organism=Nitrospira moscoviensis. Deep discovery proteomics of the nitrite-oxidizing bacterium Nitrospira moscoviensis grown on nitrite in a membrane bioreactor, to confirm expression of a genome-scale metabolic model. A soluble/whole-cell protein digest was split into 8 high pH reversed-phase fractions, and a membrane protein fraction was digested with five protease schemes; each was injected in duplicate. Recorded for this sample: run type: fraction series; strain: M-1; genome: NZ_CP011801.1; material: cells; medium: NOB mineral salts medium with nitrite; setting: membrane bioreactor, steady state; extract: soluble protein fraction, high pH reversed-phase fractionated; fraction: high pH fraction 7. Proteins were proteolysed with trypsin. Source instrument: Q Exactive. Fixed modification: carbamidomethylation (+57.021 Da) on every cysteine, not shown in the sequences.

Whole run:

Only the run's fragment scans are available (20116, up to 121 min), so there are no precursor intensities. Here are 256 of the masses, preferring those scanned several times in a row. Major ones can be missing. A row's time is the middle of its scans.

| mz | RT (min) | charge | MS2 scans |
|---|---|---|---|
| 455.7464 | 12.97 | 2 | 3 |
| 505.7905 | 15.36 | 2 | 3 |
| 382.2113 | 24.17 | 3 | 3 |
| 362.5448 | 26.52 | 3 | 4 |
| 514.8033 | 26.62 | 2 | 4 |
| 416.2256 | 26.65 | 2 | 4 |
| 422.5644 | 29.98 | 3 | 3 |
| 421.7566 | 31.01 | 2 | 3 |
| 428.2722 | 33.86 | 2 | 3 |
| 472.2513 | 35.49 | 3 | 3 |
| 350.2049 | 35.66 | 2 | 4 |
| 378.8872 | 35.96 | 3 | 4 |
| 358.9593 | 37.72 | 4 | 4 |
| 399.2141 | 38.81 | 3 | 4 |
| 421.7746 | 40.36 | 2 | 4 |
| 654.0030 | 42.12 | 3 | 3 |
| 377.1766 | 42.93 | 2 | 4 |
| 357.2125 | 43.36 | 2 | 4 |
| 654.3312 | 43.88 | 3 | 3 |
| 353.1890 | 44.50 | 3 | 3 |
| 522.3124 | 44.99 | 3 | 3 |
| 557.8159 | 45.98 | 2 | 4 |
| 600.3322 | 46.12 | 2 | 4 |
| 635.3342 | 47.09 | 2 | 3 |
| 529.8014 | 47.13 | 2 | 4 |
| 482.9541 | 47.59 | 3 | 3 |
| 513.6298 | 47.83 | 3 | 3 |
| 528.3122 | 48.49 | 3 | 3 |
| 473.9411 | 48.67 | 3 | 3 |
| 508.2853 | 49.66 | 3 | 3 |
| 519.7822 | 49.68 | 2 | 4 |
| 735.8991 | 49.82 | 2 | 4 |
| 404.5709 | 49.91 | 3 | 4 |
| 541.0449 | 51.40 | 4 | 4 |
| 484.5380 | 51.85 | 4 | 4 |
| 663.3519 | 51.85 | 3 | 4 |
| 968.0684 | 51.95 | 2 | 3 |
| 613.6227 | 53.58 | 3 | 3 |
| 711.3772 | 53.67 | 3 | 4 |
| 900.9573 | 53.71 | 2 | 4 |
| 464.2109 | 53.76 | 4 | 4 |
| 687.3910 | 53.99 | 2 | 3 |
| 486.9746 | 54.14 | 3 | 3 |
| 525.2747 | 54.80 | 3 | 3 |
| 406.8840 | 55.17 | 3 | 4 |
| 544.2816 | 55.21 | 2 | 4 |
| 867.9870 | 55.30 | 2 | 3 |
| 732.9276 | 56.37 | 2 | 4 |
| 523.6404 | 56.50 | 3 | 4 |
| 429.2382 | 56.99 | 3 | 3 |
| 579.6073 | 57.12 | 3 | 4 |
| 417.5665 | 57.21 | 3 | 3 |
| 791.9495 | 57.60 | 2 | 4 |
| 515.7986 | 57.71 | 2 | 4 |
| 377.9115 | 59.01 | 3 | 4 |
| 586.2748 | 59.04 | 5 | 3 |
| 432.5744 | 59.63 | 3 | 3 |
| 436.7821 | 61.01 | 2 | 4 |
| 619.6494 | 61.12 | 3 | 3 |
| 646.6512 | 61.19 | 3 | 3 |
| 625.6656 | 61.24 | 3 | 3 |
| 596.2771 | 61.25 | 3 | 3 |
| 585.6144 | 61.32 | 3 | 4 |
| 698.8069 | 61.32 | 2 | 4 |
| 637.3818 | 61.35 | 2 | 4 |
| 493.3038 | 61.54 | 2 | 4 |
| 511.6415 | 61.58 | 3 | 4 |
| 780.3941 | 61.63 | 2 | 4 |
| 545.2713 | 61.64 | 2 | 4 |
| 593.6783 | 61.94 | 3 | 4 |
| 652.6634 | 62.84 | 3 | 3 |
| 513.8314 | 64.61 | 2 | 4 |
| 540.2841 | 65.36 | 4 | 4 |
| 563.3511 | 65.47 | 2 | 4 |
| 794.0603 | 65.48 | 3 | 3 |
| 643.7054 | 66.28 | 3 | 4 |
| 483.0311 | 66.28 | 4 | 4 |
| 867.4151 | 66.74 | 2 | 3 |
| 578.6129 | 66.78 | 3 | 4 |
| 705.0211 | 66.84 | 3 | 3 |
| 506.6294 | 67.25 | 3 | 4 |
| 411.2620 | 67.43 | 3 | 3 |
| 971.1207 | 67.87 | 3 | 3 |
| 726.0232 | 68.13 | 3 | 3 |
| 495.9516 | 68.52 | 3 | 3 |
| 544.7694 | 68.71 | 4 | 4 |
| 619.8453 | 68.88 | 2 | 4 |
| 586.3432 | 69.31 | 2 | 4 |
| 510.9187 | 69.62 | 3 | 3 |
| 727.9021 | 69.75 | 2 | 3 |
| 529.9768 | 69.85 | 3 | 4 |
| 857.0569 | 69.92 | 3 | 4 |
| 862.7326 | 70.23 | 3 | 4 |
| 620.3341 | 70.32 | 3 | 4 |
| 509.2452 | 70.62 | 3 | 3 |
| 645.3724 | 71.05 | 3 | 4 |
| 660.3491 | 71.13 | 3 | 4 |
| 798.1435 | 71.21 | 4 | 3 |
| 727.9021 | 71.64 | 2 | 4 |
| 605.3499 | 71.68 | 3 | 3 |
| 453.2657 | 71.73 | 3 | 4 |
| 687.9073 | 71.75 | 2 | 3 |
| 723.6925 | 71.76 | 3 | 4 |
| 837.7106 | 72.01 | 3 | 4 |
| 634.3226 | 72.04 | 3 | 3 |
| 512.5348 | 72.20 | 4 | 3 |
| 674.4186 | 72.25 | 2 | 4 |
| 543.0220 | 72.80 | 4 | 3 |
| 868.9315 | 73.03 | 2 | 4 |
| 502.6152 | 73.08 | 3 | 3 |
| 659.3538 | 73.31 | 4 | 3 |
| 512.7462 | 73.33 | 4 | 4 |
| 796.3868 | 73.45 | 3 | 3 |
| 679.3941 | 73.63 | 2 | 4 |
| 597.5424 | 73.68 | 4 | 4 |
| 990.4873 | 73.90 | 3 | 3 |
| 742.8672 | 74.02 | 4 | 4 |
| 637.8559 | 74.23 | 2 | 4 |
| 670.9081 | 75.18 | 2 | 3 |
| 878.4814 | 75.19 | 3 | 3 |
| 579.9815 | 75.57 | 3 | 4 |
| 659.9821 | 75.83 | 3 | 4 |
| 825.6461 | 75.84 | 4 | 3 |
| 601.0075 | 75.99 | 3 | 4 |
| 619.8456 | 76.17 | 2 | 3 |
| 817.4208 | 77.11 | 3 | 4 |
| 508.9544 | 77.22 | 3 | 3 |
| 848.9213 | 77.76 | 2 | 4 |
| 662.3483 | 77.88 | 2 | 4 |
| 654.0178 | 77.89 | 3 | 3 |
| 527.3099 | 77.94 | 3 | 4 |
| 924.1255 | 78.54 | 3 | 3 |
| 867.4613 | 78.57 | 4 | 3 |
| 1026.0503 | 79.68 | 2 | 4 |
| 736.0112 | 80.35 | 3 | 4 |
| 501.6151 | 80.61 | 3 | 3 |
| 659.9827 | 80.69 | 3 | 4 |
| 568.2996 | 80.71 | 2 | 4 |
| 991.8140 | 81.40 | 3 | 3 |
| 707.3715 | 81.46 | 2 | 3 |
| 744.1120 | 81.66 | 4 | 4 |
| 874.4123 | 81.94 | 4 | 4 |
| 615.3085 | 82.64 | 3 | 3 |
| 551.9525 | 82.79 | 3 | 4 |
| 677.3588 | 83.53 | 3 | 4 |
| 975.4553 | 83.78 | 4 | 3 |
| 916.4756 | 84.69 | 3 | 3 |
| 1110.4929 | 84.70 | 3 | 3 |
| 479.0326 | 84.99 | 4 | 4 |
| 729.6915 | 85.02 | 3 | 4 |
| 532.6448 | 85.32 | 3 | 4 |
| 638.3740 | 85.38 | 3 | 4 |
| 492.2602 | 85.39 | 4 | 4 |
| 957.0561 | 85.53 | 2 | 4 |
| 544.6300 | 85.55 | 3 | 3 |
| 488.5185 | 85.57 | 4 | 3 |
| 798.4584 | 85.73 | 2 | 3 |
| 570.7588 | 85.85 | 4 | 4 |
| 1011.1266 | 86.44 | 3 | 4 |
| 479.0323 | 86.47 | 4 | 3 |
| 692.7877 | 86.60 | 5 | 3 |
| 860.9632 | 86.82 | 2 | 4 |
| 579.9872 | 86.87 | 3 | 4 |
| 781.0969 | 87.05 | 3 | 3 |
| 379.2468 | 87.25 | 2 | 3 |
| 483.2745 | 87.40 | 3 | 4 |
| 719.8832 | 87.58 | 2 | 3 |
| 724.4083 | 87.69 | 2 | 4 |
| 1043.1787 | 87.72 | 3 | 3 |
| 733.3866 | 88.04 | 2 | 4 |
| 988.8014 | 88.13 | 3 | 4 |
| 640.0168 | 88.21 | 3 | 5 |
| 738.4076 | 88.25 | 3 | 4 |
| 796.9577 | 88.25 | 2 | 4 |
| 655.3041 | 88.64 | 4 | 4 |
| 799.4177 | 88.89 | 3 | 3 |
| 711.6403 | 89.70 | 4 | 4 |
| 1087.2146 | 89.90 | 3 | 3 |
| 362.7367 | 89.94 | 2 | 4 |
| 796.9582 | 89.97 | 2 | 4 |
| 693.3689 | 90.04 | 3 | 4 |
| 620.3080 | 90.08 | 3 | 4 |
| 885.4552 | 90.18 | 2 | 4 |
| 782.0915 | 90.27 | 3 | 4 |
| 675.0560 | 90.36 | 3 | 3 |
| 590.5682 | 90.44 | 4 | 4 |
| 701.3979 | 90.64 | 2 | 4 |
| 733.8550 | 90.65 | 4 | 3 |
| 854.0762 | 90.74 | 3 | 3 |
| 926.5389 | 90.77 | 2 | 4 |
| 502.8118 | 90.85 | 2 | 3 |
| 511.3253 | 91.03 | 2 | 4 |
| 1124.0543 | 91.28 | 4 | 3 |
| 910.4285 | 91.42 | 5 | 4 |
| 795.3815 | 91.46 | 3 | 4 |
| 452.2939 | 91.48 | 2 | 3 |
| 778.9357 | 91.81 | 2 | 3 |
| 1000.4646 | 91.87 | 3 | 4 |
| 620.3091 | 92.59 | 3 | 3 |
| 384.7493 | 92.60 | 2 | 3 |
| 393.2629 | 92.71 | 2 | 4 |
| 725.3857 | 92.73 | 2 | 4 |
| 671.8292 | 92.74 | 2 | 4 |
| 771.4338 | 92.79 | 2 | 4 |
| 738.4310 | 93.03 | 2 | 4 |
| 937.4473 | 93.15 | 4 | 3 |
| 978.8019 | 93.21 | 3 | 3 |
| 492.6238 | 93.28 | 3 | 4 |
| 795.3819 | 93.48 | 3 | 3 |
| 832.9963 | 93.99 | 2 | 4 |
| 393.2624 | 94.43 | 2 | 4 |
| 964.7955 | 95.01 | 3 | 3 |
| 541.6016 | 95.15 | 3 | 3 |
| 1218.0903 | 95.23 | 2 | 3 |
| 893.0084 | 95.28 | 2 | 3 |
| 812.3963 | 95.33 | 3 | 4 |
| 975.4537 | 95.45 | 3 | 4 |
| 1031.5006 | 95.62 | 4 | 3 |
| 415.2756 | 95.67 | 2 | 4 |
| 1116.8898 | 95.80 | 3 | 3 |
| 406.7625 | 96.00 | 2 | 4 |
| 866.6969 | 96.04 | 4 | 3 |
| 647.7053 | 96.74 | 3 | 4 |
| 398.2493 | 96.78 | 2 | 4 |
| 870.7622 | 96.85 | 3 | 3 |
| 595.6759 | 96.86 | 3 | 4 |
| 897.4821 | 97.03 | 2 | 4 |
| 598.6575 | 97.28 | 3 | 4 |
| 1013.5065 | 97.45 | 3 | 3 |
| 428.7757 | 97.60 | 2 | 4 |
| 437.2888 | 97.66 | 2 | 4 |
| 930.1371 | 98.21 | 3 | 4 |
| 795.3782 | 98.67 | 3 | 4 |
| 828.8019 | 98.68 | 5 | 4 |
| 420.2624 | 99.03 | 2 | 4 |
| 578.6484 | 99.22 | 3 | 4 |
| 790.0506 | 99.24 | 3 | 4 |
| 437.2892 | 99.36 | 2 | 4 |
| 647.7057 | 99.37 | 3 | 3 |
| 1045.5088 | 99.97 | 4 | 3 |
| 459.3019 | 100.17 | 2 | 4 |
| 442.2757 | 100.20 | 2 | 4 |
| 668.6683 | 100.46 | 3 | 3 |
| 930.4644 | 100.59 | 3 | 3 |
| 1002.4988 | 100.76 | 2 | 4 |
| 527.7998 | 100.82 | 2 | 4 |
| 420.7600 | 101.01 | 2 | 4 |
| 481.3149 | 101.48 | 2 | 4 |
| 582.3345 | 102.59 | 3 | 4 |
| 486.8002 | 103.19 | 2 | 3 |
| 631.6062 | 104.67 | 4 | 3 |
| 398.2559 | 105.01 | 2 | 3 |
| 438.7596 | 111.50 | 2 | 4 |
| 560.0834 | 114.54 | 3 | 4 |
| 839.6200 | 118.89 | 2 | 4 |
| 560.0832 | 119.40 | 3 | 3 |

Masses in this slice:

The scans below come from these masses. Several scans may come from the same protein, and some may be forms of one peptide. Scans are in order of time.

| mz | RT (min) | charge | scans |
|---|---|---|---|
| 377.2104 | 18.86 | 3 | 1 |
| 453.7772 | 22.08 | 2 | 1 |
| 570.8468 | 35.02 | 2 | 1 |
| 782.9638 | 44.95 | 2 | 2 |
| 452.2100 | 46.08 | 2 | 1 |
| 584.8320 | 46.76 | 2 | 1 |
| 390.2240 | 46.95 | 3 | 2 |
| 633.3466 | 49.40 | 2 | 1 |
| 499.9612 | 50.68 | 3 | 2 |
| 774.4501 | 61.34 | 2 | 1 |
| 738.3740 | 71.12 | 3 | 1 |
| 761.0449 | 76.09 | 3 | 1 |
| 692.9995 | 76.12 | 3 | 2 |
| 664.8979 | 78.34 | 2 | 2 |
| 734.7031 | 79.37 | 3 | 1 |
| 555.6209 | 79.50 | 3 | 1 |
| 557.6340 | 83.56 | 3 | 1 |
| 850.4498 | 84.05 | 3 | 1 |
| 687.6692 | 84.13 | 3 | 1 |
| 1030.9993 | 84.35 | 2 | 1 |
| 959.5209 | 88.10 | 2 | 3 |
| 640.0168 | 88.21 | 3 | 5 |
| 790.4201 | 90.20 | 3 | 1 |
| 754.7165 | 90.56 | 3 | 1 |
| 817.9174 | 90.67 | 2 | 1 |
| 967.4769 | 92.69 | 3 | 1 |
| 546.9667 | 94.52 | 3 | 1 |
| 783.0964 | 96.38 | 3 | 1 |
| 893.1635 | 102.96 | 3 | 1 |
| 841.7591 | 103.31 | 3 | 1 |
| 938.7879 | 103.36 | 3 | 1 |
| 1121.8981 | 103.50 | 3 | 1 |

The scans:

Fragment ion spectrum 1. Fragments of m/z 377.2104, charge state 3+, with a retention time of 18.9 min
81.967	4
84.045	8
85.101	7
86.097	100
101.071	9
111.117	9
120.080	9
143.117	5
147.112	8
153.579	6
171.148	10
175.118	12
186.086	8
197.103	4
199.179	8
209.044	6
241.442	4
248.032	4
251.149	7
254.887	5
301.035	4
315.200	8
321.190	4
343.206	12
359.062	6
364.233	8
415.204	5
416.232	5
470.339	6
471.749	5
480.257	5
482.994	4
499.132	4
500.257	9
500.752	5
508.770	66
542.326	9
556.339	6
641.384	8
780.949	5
First choice: LGQQFGRPAR
Assignment confidence: 0.99
Protein: RNA polymerase sigma factor (rpoD, A0A0K2G796)
Ions assigned:
84.045,Q-NH3 immonium
86.097,L/I immonium
101.071,Q immonium
120.080,F immonium
143.117,a2+
175.118,y1+
186.086,internal-GQ
343.206,y3+
416.232,y7++
471.749,y8-NH3++
480.257,y8++
500.257,y9-NH3++
508.770,y9++
556.339,y5+

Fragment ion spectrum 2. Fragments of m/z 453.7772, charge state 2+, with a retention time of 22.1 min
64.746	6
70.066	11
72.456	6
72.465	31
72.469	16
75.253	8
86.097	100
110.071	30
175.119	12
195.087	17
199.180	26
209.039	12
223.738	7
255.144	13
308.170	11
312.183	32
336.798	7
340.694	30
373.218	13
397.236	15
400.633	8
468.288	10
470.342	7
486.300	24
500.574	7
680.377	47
First choice: ILGHLTPR
Assignment confidence: 0.99
Protein: RNA polymerase sigma factor (rpoD, A0A0K2G796)
Ions assigned:
70.066,P immonium
86.097,L/I immonium
110.071,H immonium
175.119,y1+
195.087,internal-GH
199.180,a2+
255.144,y2-NH3+
308.170,internal-LGH
312.183,y5++
340.694,y6++
373.218,y3+
397.236,y7++
468.288,y4-H2O+
486.300,y4+
680.377,y6+

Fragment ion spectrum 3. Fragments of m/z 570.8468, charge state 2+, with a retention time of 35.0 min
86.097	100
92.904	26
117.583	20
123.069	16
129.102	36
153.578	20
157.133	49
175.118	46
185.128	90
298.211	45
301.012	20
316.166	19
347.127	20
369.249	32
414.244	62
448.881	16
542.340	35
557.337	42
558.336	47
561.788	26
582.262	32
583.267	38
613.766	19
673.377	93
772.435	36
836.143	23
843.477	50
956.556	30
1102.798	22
First choice: ALLAVMKPAAR
Assignment confidence: 0.99
Protein: RNA polymerase sigma factor (rpoD, A0A0K2G796)
Ions assigned:
86.097,L/I immonium
157.133,a2+
175.118,y1+
185.128,b2+
298.211,b3+
369.249,b4+
414.244,y4+
542.340,y5+
673.377,y6+
772.435,y7+
843.477,y8+
956.556,y9+

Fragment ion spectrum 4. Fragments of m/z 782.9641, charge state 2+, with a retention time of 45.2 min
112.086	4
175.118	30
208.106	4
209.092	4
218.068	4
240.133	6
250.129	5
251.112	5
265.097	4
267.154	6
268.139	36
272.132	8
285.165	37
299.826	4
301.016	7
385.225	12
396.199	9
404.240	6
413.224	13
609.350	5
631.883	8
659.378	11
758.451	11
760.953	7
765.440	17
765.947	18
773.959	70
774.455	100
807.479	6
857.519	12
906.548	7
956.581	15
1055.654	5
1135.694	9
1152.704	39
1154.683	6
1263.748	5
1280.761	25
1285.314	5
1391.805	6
First choice: QRQPVVVVGTVLNR
Assignment confidence: 0.99
Protein: Penicillin-binding protein activator LpoB (NITMOv2_3177, A0A0K2GF46)
Ions assigned:
112.086,R-NH3 immonium
175.118,y1+
267.154,b2-H2O+
268.139,b2-NH3+
272.132,y2-NH3+
285.165,b2+
385.225,a3+
396.199,b3-NH3+
404.240,b7++
413.224,b3+
609.350,b5+
631.883,y12-H2O++
659.378,y6+
758.451,y7+
773.959,prec-H2O++
774.455,prec-NH3++
807.479,b7+
857.519,y8+
906.548,b8+
956.581,y9+
1055.654,y10+
1135.694,y11-NH3+
1152.704,y11+
1263.748,y12-NH3+
1280.761,y12+

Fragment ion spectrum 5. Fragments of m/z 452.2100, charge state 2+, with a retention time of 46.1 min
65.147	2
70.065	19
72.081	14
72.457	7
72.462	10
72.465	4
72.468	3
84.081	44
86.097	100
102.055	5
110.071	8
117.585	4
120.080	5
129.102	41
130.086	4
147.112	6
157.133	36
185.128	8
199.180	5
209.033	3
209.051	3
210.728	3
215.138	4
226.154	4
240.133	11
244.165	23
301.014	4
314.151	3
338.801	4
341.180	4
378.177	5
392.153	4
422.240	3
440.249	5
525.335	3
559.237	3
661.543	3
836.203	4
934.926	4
First choice: no confident match

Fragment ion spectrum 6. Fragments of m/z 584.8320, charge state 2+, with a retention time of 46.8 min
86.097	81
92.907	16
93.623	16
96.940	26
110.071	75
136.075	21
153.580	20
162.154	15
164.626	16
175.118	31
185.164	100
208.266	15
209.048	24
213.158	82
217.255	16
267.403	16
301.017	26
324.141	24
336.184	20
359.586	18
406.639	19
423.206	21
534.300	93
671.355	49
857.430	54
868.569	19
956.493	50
First choice: LVVWHPYVR
Assignment confidence: 0.99
Protein: Uncharacterized protein (NITMOv2_3986, A0A0K2GHD6)
Ions assigned:
86.097,L/I immonium
110.071,H immonium
136.075,Y immonium
175.118,y1+
185.164,a2+
213.158,b2+
324.141,internal-WH
336.184,y5++
534.300,y4+
671.355,y5+
857.430,y6+
956.493,y7+

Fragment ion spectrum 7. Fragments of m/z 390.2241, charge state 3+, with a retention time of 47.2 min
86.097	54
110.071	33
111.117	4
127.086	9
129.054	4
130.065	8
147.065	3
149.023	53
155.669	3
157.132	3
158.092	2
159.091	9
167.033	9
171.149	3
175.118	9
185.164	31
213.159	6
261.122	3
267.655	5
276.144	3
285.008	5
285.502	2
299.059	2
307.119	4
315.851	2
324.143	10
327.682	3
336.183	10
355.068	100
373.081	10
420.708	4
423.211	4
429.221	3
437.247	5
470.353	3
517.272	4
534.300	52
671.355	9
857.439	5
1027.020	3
The same neutral mass as scan 6, in a different charge state and at about the same time. Shared peaks include that scan's b2+, y1+, y4+, y5+, y5++ and y6+.
First choice: LVVWHPYVR
Assignment confidence: 0.99
Protein: Uncharacterized protein (NITMOv2_3986, A0A0K2GHD6)
Ions assigned:
86.097,L/I immonium
110.071,H immonium
158.092,y1-NH3+
159.091,W immonium
175.118,y1+
185.164,a2+
213.159,b2+
261.122,internal-PY
267.655,y4++
324.143,internal-WH
336.183,y5++
420.708,y6-NH3++
423.211,internal-VWH
429.221,y6++
437.247,y3+
517.272,y4-NH3+
534.300,y4+
671.355,y5+
857.439,y6+

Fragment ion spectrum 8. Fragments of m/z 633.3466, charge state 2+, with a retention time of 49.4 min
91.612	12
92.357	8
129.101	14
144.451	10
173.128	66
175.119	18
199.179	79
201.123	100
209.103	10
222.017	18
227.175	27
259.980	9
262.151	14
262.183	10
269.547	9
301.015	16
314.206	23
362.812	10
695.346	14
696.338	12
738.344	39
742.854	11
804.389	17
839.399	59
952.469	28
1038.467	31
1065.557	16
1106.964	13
First choice: TVLITGGTGSFGR
Assignment confidence: 0.90
Protein: UDP-glucose 4-epimerase (capD, A0A0K2GG11)
Ions assigned:
173.128,a2+
175.119,y1+
199.179,internal-LI-CO
201.123,b2+
227.175,internal-LI
314.206,b3+
738.344,y8+
839.399,y9+
952.469,y10+
1065.557,y11+

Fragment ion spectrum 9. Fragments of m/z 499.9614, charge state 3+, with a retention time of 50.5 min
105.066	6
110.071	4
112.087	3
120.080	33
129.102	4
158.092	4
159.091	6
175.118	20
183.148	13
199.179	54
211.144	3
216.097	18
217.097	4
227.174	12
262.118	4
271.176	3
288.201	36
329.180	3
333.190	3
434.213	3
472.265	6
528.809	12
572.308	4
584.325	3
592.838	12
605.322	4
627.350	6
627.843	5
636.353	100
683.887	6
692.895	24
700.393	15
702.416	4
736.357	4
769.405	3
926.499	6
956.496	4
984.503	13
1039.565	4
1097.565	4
First choice: LLSQLSRPVSELR
Assignment confidence: 0.99
Protein: UDP-glucose/GDP-mannose dehydrogenase family protein (NITMOv2_3370, A0A0K2GGL3)
Ions assigned:
112.087,R-NH3 immonium
158.092,y1-NH3+
175.118,y1+
199.179,a2+
216.097,internal-SQ
227.174,b2+
271.176,y2-NH3+
288.201,y2+
329.180,internal-LSQ
472.265,y8++
528.809,y9++
584.325,y10-NH3++
592.838,y10++
627.350,y11-H2O++
627.843,y11-NH3++
636.353,y11++
683.887,y12-H2O++
692.895,y12++
700.393,y6+
926.499,y8-NH3+

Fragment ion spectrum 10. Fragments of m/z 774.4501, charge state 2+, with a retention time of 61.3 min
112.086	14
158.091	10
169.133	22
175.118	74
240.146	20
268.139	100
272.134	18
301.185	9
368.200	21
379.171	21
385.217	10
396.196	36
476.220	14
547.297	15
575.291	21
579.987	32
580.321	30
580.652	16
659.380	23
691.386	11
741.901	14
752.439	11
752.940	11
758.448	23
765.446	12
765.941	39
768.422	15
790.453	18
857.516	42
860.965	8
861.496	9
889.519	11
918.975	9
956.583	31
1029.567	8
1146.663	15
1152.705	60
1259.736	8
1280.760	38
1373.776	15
Against scan 4, this peptide measures about 17.03 Da lighter. The peaks in common include scan 4's y1+, y6+, y7+, y8+, y9+, y11+ and y12+. Shifted by that mass: that scan's b2+ to 268.139, b3+ to 396.196, b7+ to 790.453, b8+ to 889.519.
First choice: [-17.0265]-QRQPVVVVGTVLNR
Assignment confidence: 0.99
Protein: Penicillin-binding protein activator LpoB (NITMOv2_3177, A0A0K2GF46)
Ions assigned:
112.086,R-NH3 immonium
158.091,y1-NH3+
175.118,y1+
240.146,a2+
268.139,b2+
272.134,y2-NH3+
368.200,a3+
379.171,b3-NH3+
385.217,y3-NH3+
396.196,b3+
476.220,b4-NH3+
575.291,b5-NH3+
659.380,y6+
691.386,b6+
758.448,y7+
765.446,prec-H2O++
765.941,prec-NH3++
790.453,b7+
857.516,y8+
889.519,b8+
956.583,y9+
1146.663,b11+
1152.705,y11+
1259.736,b12+
1280.760,y12+
1373.776,b13+

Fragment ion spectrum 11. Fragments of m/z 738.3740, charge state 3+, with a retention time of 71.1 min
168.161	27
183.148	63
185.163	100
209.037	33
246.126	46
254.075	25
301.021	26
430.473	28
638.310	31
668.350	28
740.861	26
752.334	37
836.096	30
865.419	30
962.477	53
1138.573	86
First choice: VICLSTDKAVYPINAMGMTK picked at isotope +1
Assignment confidence: 0.60
Protein: UDP-glucose 4-epimerase (capD, A0A0K2GG11), if the peptide is right
Ions assigned:
185.163,a2+
638.310,y6+
752.334,y7+
865.419,y8+
962.477,y9+

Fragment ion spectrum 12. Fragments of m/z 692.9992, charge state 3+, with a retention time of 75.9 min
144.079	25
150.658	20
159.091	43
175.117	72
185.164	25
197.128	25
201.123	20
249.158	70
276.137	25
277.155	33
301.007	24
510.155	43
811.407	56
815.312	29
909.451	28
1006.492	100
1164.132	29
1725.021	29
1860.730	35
First choice: YLMKPM[+15.9949]YQPFDNSWLK
Assignment confidence: 0.35
Lower-ranked matches: YLM[+15.9949]KPMYQPFDNSWLK, 0.25
The site of the modification is ambiguous.
Protein: Putative Quinol-cytochrome c reductase, FeS subunit, modulated with PRC-barrel (Modular protein) (NITMOv2_0734, A0A0K2G8A8), if the peptide is right
Ions assigned for the leading candidate:
159.091,W immonium
249.158,a2+
277.155,b2+
909.451,y7+
1006.492,y8+

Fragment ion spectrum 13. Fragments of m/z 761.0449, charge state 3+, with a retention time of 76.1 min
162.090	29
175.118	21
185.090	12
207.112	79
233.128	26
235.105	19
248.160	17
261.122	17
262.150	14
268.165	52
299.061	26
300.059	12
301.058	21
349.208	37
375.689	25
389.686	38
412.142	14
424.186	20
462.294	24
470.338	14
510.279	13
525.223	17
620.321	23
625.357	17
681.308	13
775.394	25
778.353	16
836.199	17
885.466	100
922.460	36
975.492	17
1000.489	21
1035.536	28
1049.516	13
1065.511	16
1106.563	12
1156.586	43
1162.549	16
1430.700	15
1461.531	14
First choice: FSPGLVGGHCIGVDPYYLTTK
Assignment confidence: 0.90
Protein: UDP-glucose/GDP-mannose dehydrogenase family protein (NITMOv2_3370, A0A0K2GGL3)
Ions assigned:
207.112,a2+
235.105,b2+
248.160,y2+
268.165,internal-PGL
349.208,y3+
412.142,internal-GGHC
424.186,internal-PYY
462.294,y4+
625.357,y5+
885.466,y7+
975.492,y18++
1000.489,y8+
1156.586,y10+

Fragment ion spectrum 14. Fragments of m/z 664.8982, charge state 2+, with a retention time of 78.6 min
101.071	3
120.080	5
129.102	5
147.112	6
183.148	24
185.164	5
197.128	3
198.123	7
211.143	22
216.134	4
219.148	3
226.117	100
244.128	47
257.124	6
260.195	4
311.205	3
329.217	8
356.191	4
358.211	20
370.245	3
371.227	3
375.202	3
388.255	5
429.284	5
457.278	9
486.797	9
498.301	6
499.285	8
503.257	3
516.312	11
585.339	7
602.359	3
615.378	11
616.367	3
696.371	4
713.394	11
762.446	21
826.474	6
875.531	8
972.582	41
First choice: GSVIPLFVQQIK
Assignment confidence: 0.99
Protein: UDP-glucose 4-epimerase (capD, A0A0K2GG11)
Ions assigned:
101.071,Q immonium
120.080,F immonium
129.102,y1-H2O+
147.112,y1+
183.148,internal-IP-CO
211.143,internal-IP
216.134,a3+
226.117,b3-H2O+
244.128,b3+
257.124,internal-QQ
260.195,y2+
356.191,internal-VQQ
358.211,internal-PLF
370.245,y3-H2O+
371.227,y3-NH3+
375.202,internal-FVQ
388.255,y3+
457.278,internal-PLFV
486.797,y8++
498.301,y4-H2O+
499.285,y4-NH3+
503.257,internal-FVQQ
516.312,y4+
585.339,internal-PLFVQ
615.378,y5+
713.394,internal-PLFVQQ
762.446,y6+
875.531,y7+
972.582,y8+

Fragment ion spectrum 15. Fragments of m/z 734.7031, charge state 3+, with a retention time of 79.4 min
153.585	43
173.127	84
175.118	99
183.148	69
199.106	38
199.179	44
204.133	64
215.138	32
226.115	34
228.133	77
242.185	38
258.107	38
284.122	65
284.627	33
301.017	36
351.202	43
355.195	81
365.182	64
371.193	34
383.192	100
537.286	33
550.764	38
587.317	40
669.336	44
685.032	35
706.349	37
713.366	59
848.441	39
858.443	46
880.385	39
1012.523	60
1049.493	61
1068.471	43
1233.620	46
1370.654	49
First choice: [-17.0265]-QATVIAAGHHALSNAAAVMTER
Assignment confidence: 0.90
Protein: Glutamine-dependent NAD(+) synthetase (nadE, A0A0K2G9R3)
Ions assigned:
175.118,y1+
284.122,b3+
355.195,a4+
365.182,b4-H2O+
383.192,b4+
669.336,b14-NH3++
706.349,y6+
713.366,b15++
848.441,y8+
1049.493,y10+
1233.620,y12+
1370.654,y13+

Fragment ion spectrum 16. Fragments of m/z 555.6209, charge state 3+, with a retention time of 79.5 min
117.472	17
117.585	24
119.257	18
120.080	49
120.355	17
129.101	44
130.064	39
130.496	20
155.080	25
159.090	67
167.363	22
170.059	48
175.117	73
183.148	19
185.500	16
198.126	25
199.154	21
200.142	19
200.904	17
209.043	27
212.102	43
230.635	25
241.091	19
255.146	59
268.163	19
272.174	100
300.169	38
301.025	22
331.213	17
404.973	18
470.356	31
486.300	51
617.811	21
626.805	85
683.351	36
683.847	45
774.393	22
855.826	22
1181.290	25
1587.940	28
First choice: WLLPNYGVFDERR
Assignment confidence: 0.90
Protein: Glutamine-dependent NAD(+) synthetase (nadE, A0A0K2G9R3)
Ions assigned:
120.080,F immonium
159.090,W immonium
175.117,y1+
230.635,y3++
272.174,a2+
300.169,b2+
617.811,y10-H2O++
626.805,y10++
683.351,y11++
683.847,y11++ iso1

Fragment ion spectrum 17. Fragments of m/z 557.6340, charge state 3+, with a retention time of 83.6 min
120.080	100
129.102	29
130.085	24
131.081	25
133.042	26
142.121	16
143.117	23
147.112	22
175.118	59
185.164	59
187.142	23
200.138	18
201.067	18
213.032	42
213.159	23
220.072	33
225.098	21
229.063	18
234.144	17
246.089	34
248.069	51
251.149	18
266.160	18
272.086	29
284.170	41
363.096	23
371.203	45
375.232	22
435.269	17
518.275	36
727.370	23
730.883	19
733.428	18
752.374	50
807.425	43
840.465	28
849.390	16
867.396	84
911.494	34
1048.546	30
First choice: MNIAALHLPSFELSK
Assignment confidence: 0.85
Protein: Histidine kinase (NITMOv2_0461, A0A0K2G8H5)
Ions assigned:
120.080,F immonium
129.102,y1-H2O+
130.085,y1-NH3+
147.112,y1+
229.063,b2-NH3+
234.144,y2+
246.089,b2+
435.269,internal-ALHL
807.425,y7+
1048.546,b10+

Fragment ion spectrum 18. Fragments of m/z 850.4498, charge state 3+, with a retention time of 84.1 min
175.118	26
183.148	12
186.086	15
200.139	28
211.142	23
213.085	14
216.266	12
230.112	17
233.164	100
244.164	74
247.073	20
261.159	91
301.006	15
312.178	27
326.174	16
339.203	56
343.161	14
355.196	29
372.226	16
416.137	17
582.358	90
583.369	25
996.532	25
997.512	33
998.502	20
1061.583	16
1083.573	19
First choice: LFVTTAKPGFVNLYDNADPLQPK picked at isotope +1
Assignment confidence: 0.55
Protein: YncE family protein (NITMOv2_1877, A0A0K2GCH2), if the peptide is right
Ions assigned:
183.148,internal-PL-CO
186.086,internal-NA
200.139,internal-AK
211.142,internal-PL
213.085,internal-DP
233.164,a2+
244.164,y2+
261.159,b2+
339.203,internal-PLQ
355.196,y3-NH3+
372.226,y3+
416.137,internal-DNAD
582.358,y5+

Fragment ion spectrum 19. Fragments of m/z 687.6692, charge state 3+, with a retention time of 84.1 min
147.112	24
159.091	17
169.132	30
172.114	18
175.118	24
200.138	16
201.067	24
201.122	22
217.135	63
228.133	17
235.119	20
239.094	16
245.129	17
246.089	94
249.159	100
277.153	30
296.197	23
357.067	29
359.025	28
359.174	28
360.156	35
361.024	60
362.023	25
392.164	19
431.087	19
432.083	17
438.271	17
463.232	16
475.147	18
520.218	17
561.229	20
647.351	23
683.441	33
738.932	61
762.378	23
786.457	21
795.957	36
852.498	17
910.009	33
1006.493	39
First choice: YLMKPMYQPFDNSWLK
Assignment confidence: 0.90
Protein: Putative Quinol-cytochrome c reductase, FeS subunit, modulated with PRC-barrel (Modular protein) (NITMOv2_0734, A0A0K2G8A8)
Ions assigned:
147.112,y1+
159.091,W immonium
249.159,a2+
277.153,b2+
360.156,internal-PFD
392.164,internal-PMY
520.218,internal-PMYQ
561.229,internal-PFDNS
647.351,y5+
762.378,y6+
1006.493,y8+

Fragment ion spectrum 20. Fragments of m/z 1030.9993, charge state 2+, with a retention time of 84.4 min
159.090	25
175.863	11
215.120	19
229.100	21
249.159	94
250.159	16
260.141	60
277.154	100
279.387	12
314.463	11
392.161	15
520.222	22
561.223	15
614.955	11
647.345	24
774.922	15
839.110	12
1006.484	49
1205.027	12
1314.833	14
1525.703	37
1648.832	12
The same neutral mass as scan 19, at another charge and at about the same time. Shared peaks include scan 19's b2+, y5+ and y8+.
First choice: YLMKPMYQPFDNSWLK
Assignment confidence: 0.90
Protein: Putative Quinol-cytochrome c reductase, FeS subunit, modulated with PRC-barrel (Modular protein) (NITMOv2_0734, A0A0K2G8A8)
Ions assigned:
159.090,W immonium
229.100,internal-PM
249.159,a2+
260.141,internal-MK
277.154,b2+
392.161,internal-PMY
520.222,internal-PMYQ
647.345,y5+
1006.484,y8+
1525.703,y12+

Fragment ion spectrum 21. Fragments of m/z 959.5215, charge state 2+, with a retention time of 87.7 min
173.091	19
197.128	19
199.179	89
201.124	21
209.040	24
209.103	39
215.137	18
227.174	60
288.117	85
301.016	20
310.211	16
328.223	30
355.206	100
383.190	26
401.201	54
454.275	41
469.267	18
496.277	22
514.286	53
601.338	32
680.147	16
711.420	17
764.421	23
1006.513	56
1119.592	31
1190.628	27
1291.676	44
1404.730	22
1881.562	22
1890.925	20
First choice: ILTADLTAINQYFVHAK
Assignment confidence: 0.99
Protein: Bacterioferritin (bfrB, A0A0K2G8K8)
Ions assigned:
173.091,internal-TA
197.128,internal-LT-H2O
199.179,a2+
201.124,y2-NH3+
209.103,internal-HA
215.137,internal-LT
227.174,b2+
288.117,internal-TAD
310.211,b3-H2O+
328.223,b3+
355.206,y3+
401.201,internal-LTAD
454.275,y4+
496.277,b5-H2O+
514.286,b5+
601.338,y5+
764.421,y6+
1006.513,y8+
1119.592,y9+
1190.628,y10+
1291.676,y11+

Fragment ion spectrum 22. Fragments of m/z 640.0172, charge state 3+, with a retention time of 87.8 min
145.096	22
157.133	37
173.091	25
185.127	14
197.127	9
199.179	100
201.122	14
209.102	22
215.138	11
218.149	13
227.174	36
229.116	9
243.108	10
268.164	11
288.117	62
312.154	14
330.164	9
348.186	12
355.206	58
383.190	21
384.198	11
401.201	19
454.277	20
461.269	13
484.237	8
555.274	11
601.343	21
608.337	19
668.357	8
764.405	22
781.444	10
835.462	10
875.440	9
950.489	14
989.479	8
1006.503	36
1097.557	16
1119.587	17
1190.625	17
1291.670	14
Same neutral mass as scan 21, in a different charge state and at about the same time. Recurring here: scan 21's y3+, y4+, y5+, y6+, y8+, y9+, y10+ and y11+.
First choice: ILTADLTAINQYFVHAK
Assignment confidence: 0.99
Protein: Bacterioferritin (bfrB, A0A0K2G8K8)
Ions assigned:
145.096,internal-TA-CO
157.133,internal-AI-CO
173.091,internal-TA
185.127,internal-AI
197.127,internal-LT-H2O
199.179,a2+
201.122,y2-NH3+
209.102,internal-HA
215.138,internal-LT
218.149,y2+
227.174,b2+
229.116,internal-DL
243.108,internal-NQ
288.117,internal-TAD
312.154,internal-DLT-H2O
330.164,internal-DLT
355.206,y3+
384.198,internal-FVH
401.201,internal-LTAD
454.277,y4+
601.343,y5+
764.405,y6+
781.444,b8-H2O+
875.440,y7-NH3+
989.479,y8-NH3+
1006.503,y8+
1119.587,y9+
1190.625,y10+
1291.670,y11+

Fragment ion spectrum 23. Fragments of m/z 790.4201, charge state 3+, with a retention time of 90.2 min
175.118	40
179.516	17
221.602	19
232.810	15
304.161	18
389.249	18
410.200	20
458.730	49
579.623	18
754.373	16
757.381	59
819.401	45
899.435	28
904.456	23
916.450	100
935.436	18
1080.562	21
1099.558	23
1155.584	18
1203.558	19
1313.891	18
First choice: KKFEDGVYIFILPPSMDTLR
Assignment confidence: 0.90
Protein: Guanylate kinase (gmk, A0A0K2GC13)
Ions assigned:
175.118,y1+
389.249,y3+
410.200,y7++
458.730,y8++
819.401,y7+
899.435,y8-NH3+
916.450,y8+
1080.562,b9+

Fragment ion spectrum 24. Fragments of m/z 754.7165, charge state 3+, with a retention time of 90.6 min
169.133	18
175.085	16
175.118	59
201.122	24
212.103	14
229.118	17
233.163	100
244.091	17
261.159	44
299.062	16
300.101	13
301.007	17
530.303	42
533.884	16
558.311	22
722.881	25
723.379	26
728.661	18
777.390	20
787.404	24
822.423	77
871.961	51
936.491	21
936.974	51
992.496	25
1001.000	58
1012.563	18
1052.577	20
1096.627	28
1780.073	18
First choice: FLEEVAQTVESLNRDNGALR picked at isotope +1
Assignment confidence: 0.90
Protein: Putative Cell division protein DivIVA (NITMOv2_0633, A0A0K2G888)
Ions assigned:
175.118,y1+
201.122,internal-TV
229.118,internal-EV
233.163,a2+
261.159,b2+
530.303,y5+
722.881,y13++
723.379,y13++ iso1
822.423,y15++
871.961,y16++
936.491,y17++
992.496,y18-NH3++
1001.000,y18++

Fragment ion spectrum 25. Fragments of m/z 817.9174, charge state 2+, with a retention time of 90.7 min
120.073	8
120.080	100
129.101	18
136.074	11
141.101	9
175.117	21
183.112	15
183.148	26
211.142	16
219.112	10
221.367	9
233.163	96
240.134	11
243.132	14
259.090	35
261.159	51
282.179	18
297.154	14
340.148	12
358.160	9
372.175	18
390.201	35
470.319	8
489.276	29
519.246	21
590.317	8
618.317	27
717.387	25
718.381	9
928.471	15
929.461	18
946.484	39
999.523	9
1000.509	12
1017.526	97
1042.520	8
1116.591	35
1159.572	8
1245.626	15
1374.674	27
First choice: FLEEVAQTVESLNR
Assignment confidence: 0.99
Protein: Putative Cell division protein DivIVA (NITMOv2_0633, A0A0K2G888)
Ions assigned:
120.080,F immonium
175.117,y1+
233.163,a2+
243.132,internal-LE
259.090,internal-EE
261.159,b2+
340.148,internal-EEV-H2O
358.160,internal-EEV
372.175,internal-LEE
390.201,b3+
489.276,y4+
519.246,b4+
590.317,a5+
618.317,b5+
717.387,y6+
928.471,y8-H2O+
929.461,y8-NH3+
946.484,y8+
999.523,b9-H2O+
1000.509,b9-NH3+
1017.526,b9+
1116.591,y10+
1245.626,y11+
1374.674,y12+

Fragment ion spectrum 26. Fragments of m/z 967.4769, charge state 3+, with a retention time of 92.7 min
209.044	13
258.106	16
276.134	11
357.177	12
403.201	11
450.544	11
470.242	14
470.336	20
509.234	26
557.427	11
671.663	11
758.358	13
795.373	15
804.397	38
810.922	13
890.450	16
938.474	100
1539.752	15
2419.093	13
First choice: EAGFQEVYVPPAAGDSGAALGAALWHSAR picked at isotope +2
Assignment confidence: 0.60
Protein: Carbamoyltransferase (NITMOv2_3683, A0A0K2GGI8), if the peptide is right
Ions assigned:
258.106,b3+
276.134,internal-AGF
357.177,internal-QEV
470.242,y4+
509.234,internal-PPAAGD
938.474,y20++
1539.752,y16+

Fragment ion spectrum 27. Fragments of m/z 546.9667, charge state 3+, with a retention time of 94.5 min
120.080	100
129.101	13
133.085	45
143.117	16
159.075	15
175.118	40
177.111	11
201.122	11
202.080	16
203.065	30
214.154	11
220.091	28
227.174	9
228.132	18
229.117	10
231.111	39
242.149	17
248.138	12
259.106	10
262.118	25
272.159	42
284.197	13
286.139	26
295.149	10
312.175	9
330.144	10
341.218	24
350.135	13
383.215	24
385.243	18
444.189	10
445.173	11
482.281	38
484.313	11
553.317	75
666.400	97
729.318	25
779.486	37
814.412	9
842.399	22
First choice: QFADLDGLILAVAHR
Assignment confidence: 0.99
Protein: UDP-glucose/GDP-mannose dehydrogenase family protein (NITMOv2_3370, A0A0K2GGL3)
Ions assigned:
120.080,F immonium
175.118,y1+
201.122,internal-DL-CO
227.174,internal-LI
229.117,internal-DL
242.149,internal-AVA
248.138,a2+
259.106,b2-NH3+
284.197,internal-GLI
286.139,internal-LDG
295.149,y2-NH3+
312.175,y2+
330.144,b3-NH3+
383.215,y3+
444.189,b4-H2O+
445.173,b4-NH3+
482.281,y4+
553.317,y5+
666.400,y6+
729.318,b7-H2O+
779.486,y7+
842.399,b8-H2O+

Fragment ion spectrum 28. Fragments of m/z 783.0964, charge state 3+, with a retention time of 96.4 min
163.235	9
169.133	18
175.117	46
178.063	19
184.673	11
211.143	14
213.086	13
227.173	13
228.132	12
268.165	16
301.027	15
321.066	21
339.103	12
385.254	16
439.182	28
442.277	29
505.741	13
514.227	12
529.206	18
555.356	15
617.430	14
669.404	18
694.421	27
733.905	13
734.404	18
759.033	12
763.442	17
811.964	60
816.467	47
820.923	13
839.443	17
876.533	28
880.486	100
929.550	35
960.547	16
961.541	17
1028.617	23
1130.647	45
First choice: LRLPVDADPPDEVIFNLGPIR picked at isotope +1
Assignment confidence: 0.99
Protein: Uncharacterized protein (NITMOv2_1331, A0A0K2GA57)
Ions assigned:
175.117,y1+
211.143,internal-LP
213.086,internal-DP
228.132,internal-NL
268.165,internal-LGP
385.254,y3+
439.182,internal-PPDE
442.277,y4+
555.356,y5+
669.404,y6+
694.421,b6+
733.905,y13++
734.404,y13++ iso1
816.467,y7+
839.443,b15++
880.486,b8+
929.550,y8+
1028.617,y9+

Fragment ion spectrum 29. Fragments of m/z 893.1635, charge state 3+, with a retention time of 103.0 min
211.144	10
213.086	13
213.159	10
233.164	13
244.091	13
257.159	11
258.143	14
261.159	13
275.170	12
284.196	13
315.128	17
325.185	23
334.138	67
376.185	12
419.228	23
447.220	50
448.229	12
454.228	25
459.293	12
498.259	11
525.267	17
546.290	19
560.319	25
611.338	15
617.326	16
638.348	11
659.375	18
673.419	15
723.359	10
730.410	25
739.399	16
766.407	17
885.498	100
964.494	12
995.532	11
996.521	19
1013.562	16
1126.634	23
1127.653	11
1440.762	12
First choice: ADFIIVAVPTPINEALQPDLTALQK
Assignment confidence: 0.98
Protein: UDP-glucose/GDP-mannose dehydrogenase family protein (NITMOv2_3370, A0A0K2GGL3)
Ions assigned:
211.144,internal-PI
213.086,internal-PD
213.159,internal-IV
233.164,internal-FI-CO
244.091,internal-NE
257.159,y2-H2O+
258.143,y2-NH3+
261.159,internal-FI
275.170,y2+
284.196,internal-IVA
315.128,internal-NEA
325.185,internal-PIN
334.138,b3+
376.185,internal-DFI
419.228,a4+
447.220,b4+
454.228,internal-PINE
459.293,y4+
525.267,internal-PINEA
611.338,internal-PDLTAL
638.348,internal-PINEAL
659.375,b6+
673.419,y6+
730.410,b7+
885.498,y8+
996.521,y9-NH3+
1013.562,y9+
1126.634,y10+
1440.762,y13+

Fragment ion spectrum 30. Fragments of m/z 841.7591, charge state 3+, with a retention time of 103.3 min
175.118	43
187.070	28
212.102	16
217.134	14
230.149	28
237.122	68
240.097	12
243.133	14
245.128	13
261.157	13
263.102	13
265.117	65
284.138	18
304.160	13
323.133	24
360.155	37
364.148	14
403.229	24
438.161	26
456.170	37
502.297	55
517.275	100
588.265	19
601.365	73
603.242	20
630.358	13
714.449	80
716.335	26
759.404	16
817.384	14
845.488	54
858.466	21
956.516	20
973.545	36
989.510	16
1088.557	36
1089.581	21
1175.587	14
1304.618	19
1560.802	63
First choice: EGATDFLTKPFDIDQMLVVVER
Assignment confidence: 0.99
Protein: Acetoacetate metabolism regulatory protein AtoC (atoC, A0A0K2GID8)
Ions assigned:
175.118,y1+
187.070,b2+
217.134,internal-PF-CO
230.149,internal-TK
240.097,b3-H2O+
245.128,internal-PF
261.157,internal-FL
263.102,internal-DF
304.160,y2+
360.155,internal-PFD
364.148,internal-TDF
403.229,y3+
456.170,b5-H2O+
502.297,y4+
588.265,internal-PFDID
601.365,y5+
603.242,b6-H2O+
714.449,y6+
845.488,y7+
956.516,y8-NH3+
973.545,y8+
1304.618,b12-H2O+
1560.802,y13+
Likely interfering peptide: TYLEWMVELPWSK, 2+, precursor 841.42. Ions: b2+ 265.117, y4+ 517.275, y5+ 630.358, y6+ 759.404, y7+ 858.466, y8+ 989.510, y9+ 1175.587

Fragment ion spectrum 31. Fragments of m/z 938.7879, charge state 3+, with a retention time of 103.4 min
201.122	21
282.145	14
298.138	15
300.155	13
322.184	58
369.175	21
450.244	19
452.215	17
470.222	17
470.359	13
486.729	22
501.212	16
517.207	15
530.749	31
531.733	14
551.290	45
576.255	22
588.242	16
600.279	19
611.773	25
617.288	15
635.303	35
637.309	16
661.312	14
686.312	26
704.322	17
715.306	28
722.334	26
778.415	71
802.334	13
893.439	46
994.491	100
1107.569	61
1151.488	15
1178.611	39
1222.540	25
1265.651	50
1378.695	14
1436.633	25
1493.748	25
First choice: PTTSTFSPTCAAVDLSALTDNLTQFR
Assignment confidence: 0.99
Protein: Alanine racemase (alr, A0A0K2GBC5)
Ions assigned:
201.122,internal-LS
282.145,b3-H2O+
300.155,b3+
322.184,y2+
369.175,b4-H2O+
450.244,y3+
470.222,b5-H2O+
501.212,internal-PTCAA
551.290,y4+
600.279,internal-PTCAAV
617.288,b6-H2O+
635.303,b6+
704.322,b7-H2O+
722.334,b7+
778.415,y6+
893.439,y7+
994.491,y8+
1107.569,y9+
1151.488,b11+
1178.611,y10+
1222.540,b12+
1265.651,y11+
1436.633,b14+
1493.748,y13+

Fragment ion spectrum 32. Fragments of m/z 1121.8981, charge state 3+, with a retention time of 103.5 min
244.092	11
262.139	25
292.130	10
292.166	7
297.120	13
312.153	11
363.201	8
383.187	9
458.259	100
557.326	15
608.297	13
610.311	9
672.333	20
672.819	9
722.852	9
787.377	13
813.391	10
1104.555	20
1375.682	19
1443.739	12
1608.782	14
First choice: QGQYKPMPVADQVLSIYAGVNGFLDDVPVDK
Assignment confidence: 0.90
Protein: ATP synthase subunit alpha (atpA, A0A0K2G725)
Ions assigned:
244.092,internal-DQ
262.139,y2+
292.130,internal-QY
292.166,internal-YK
297.120,b3-NH3+
312.153,internal-DVP
458.259,y4+
557.326,y5+
608.297,b11++
672.333,b12++
787.377,y7+
813.391,b15-NH3++
1104.555,y10+
1608.782,y15+

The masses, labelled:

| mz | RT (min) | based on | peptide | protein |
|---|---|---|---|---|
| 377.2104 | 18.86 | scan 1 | LGQQFGRPAR | rpoD |
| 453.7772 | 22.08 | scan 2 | ILGHLTPR | rpoD |
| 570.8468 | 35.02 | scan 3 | ALLAVMKPAAR | rpoD |
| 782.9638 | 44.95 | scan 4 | QRQPVVVVGTVLNR | Penicillin-binding protein activator LpoB (A0A0K2GF46) |
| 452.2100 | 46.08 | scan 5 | unknown | - |
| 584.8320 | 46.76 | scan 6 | LVVWHPYVR | Uncharacterized protein (A0A0K2GHD6) |
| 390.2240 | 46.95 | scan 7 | LVVWHPYVR | Uncharacterized protein (A0A0K2GHD6) |
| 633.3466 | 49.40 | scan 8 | TVLITGGTGSFGR | capD |
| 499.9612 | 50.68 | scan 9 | LLSQLSRPVSELR | UDP-glucose/GDP-mannose dehydrogenase family protein (A0A0K2GGL3) |
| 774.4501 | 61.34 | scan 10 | [-17.0265]-QRQPVVVVGTVLNR | Penicillin-binding protein activator LpoB (A0A0K2GF46) |
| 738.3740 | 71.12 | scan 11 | VICLSTDKAVYPINAMGMTK picked at isotope +1 (uncertain) | capD, if the peptide is right |
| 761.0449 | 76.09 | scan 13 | FSPGLVGGHCIGVDPYYLTTK | UDP-glucose/GDP-mannose dehydrogenase family protein (A0A0K2GGL3) |
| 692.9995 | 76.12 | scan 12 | YLMKPM[+15.9949]YQPFDNSWLK (only a guess) | Putative Quinol-cytochrome c reductase, FeS subunit, modulated with PRC-barrel (Modular protein) (A0A0K2G8A8), if the peptide is right |
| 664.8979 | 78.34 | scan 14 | GSVIPLFVQQIK | capD |
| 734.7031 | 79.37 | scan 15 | [-17.0265]-QATVIAAGHHALSNAAAVMTER | nadE |
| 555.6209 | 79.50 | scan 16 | WLLPNYGVFDERR | nadE |
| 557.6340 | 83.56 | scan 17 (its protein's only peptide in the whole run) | MNIAALHLPSFELSK | Histidine kinase (A0A0K2G8H5) (rests on one peptide) |
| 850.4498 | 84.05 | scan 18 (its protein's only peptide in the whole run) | LFVTTAKPGFVNLYDNADPLQPK picked at isotope +1 (uncertain) | YncE family protein (A0A0K2GCH2), if the peptide is right (rests on one peptide) |
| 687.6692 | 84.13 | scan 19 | YLMKPMYQPFDNSWLK | Putative Quinol-cytochrome c reductase, FeS subunit, modulated with PRC-barrel (Modular protein) (A0A0K2G8A8) |
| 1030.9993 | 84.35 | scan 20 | YLMKPMYQPFDNSWLK | Putative Quinol-cytochrome c reductase, FeS subunit, modulated with PRC-barrel (Modular protein) (A0A0K2G8A8) |
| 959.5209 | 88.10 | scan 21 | ILTADLTAINQYFVHAK | bfrB |
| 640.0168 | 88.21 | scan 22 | ILTADLTAINQYFVHAK | bfrB |
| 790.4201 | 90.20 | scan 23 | KKFEDGVYIFILPPSMDTLR | gmk |
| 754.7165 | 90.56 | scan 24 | FLEEVAQTVESLNRDNGALR picked at isotope +1 | Putative Cell division protein DivIVA (A0A0K2G888) |
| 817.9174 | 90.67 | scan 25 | FLEEVAQTVESLNR | Putative Cell division protein DivIVA (A0A0K2G888) |
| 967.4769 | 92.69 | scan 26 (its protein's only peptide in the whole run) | EAGFQEVYVPPAAGDSGAALGAALWHSAR picked at isotope +2 (uncertain) | Carbamoyltransferase (A0A0K2GGI8), if the peptide is right (rests on one peptide) |
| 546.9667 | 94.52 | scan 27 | QFADLDGLILAVAHR | UDP-glucose/GDP-mannose dehydrogenase family protein (A0A0K2GGL3) |
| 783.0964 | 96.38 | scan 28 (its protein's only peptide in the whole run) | LRLPVDADPPDEVIFNLGPIR picked at isotope +1 | Uncharacterized protein (A0A0K2GA57) (rests on one peptide) |
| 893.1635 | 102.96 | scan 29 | ADFIIVAVPTPINEALQPDLTALQK | UDP-glucose/GDP-mannose dehydrogenase family protein (A0A0K2GGL3) |
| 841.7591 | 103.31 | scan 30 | EGATDFLTKPFDIDQMLVVVER | atoC |
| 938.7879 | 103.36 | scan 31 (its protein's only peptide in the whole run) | PTTSTFSPTCAAVDLSALTDNLTQFR | alr (rests on one peptide) |
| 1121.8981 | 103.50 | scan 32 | QGQYKPMPVADQVLSIYAGVNGFLDDVPVDK | atpA |

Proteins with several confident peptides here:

- Scans 1, 2 and 3: 3 peptides of RNA polymerase sigma factor (rpoD, A0A0K2G796). These scans cover residues 157-167, 291-300 and 367-374 of its 431 residues.
- Scans 8 and 14: 2 peptides of UDP-glucose 4-epimerase (capD, A0A0K2GG11). These scans cover residues 9-21 and 175-186 of its 341 residues. Scan 11 may belong here too.
- Scans 9, 13, 27 and 29: 4 peptides of UDP-glucose/GDP-mannose dehydrogenase family protein (NITMOv2_3370, A0A0K2GGL3). These scans cover residues 76-100, 251-271, 303-315 and 374-388 of its 431 residues.
- Scans 15 and 16: 2 peptides of Glutamine-dependent NAD(+) synthetase (nadE, A0A0K2G9R3). These scans cover residues 98-119 and 128-140 of its 590 residues.
- Scans 24 and 25: 2 peptides of Putative Cell division protein DivIVA (NITMOv2_0633, A0A0K2G888). These scans cover residues 32-51 of its 174 residues.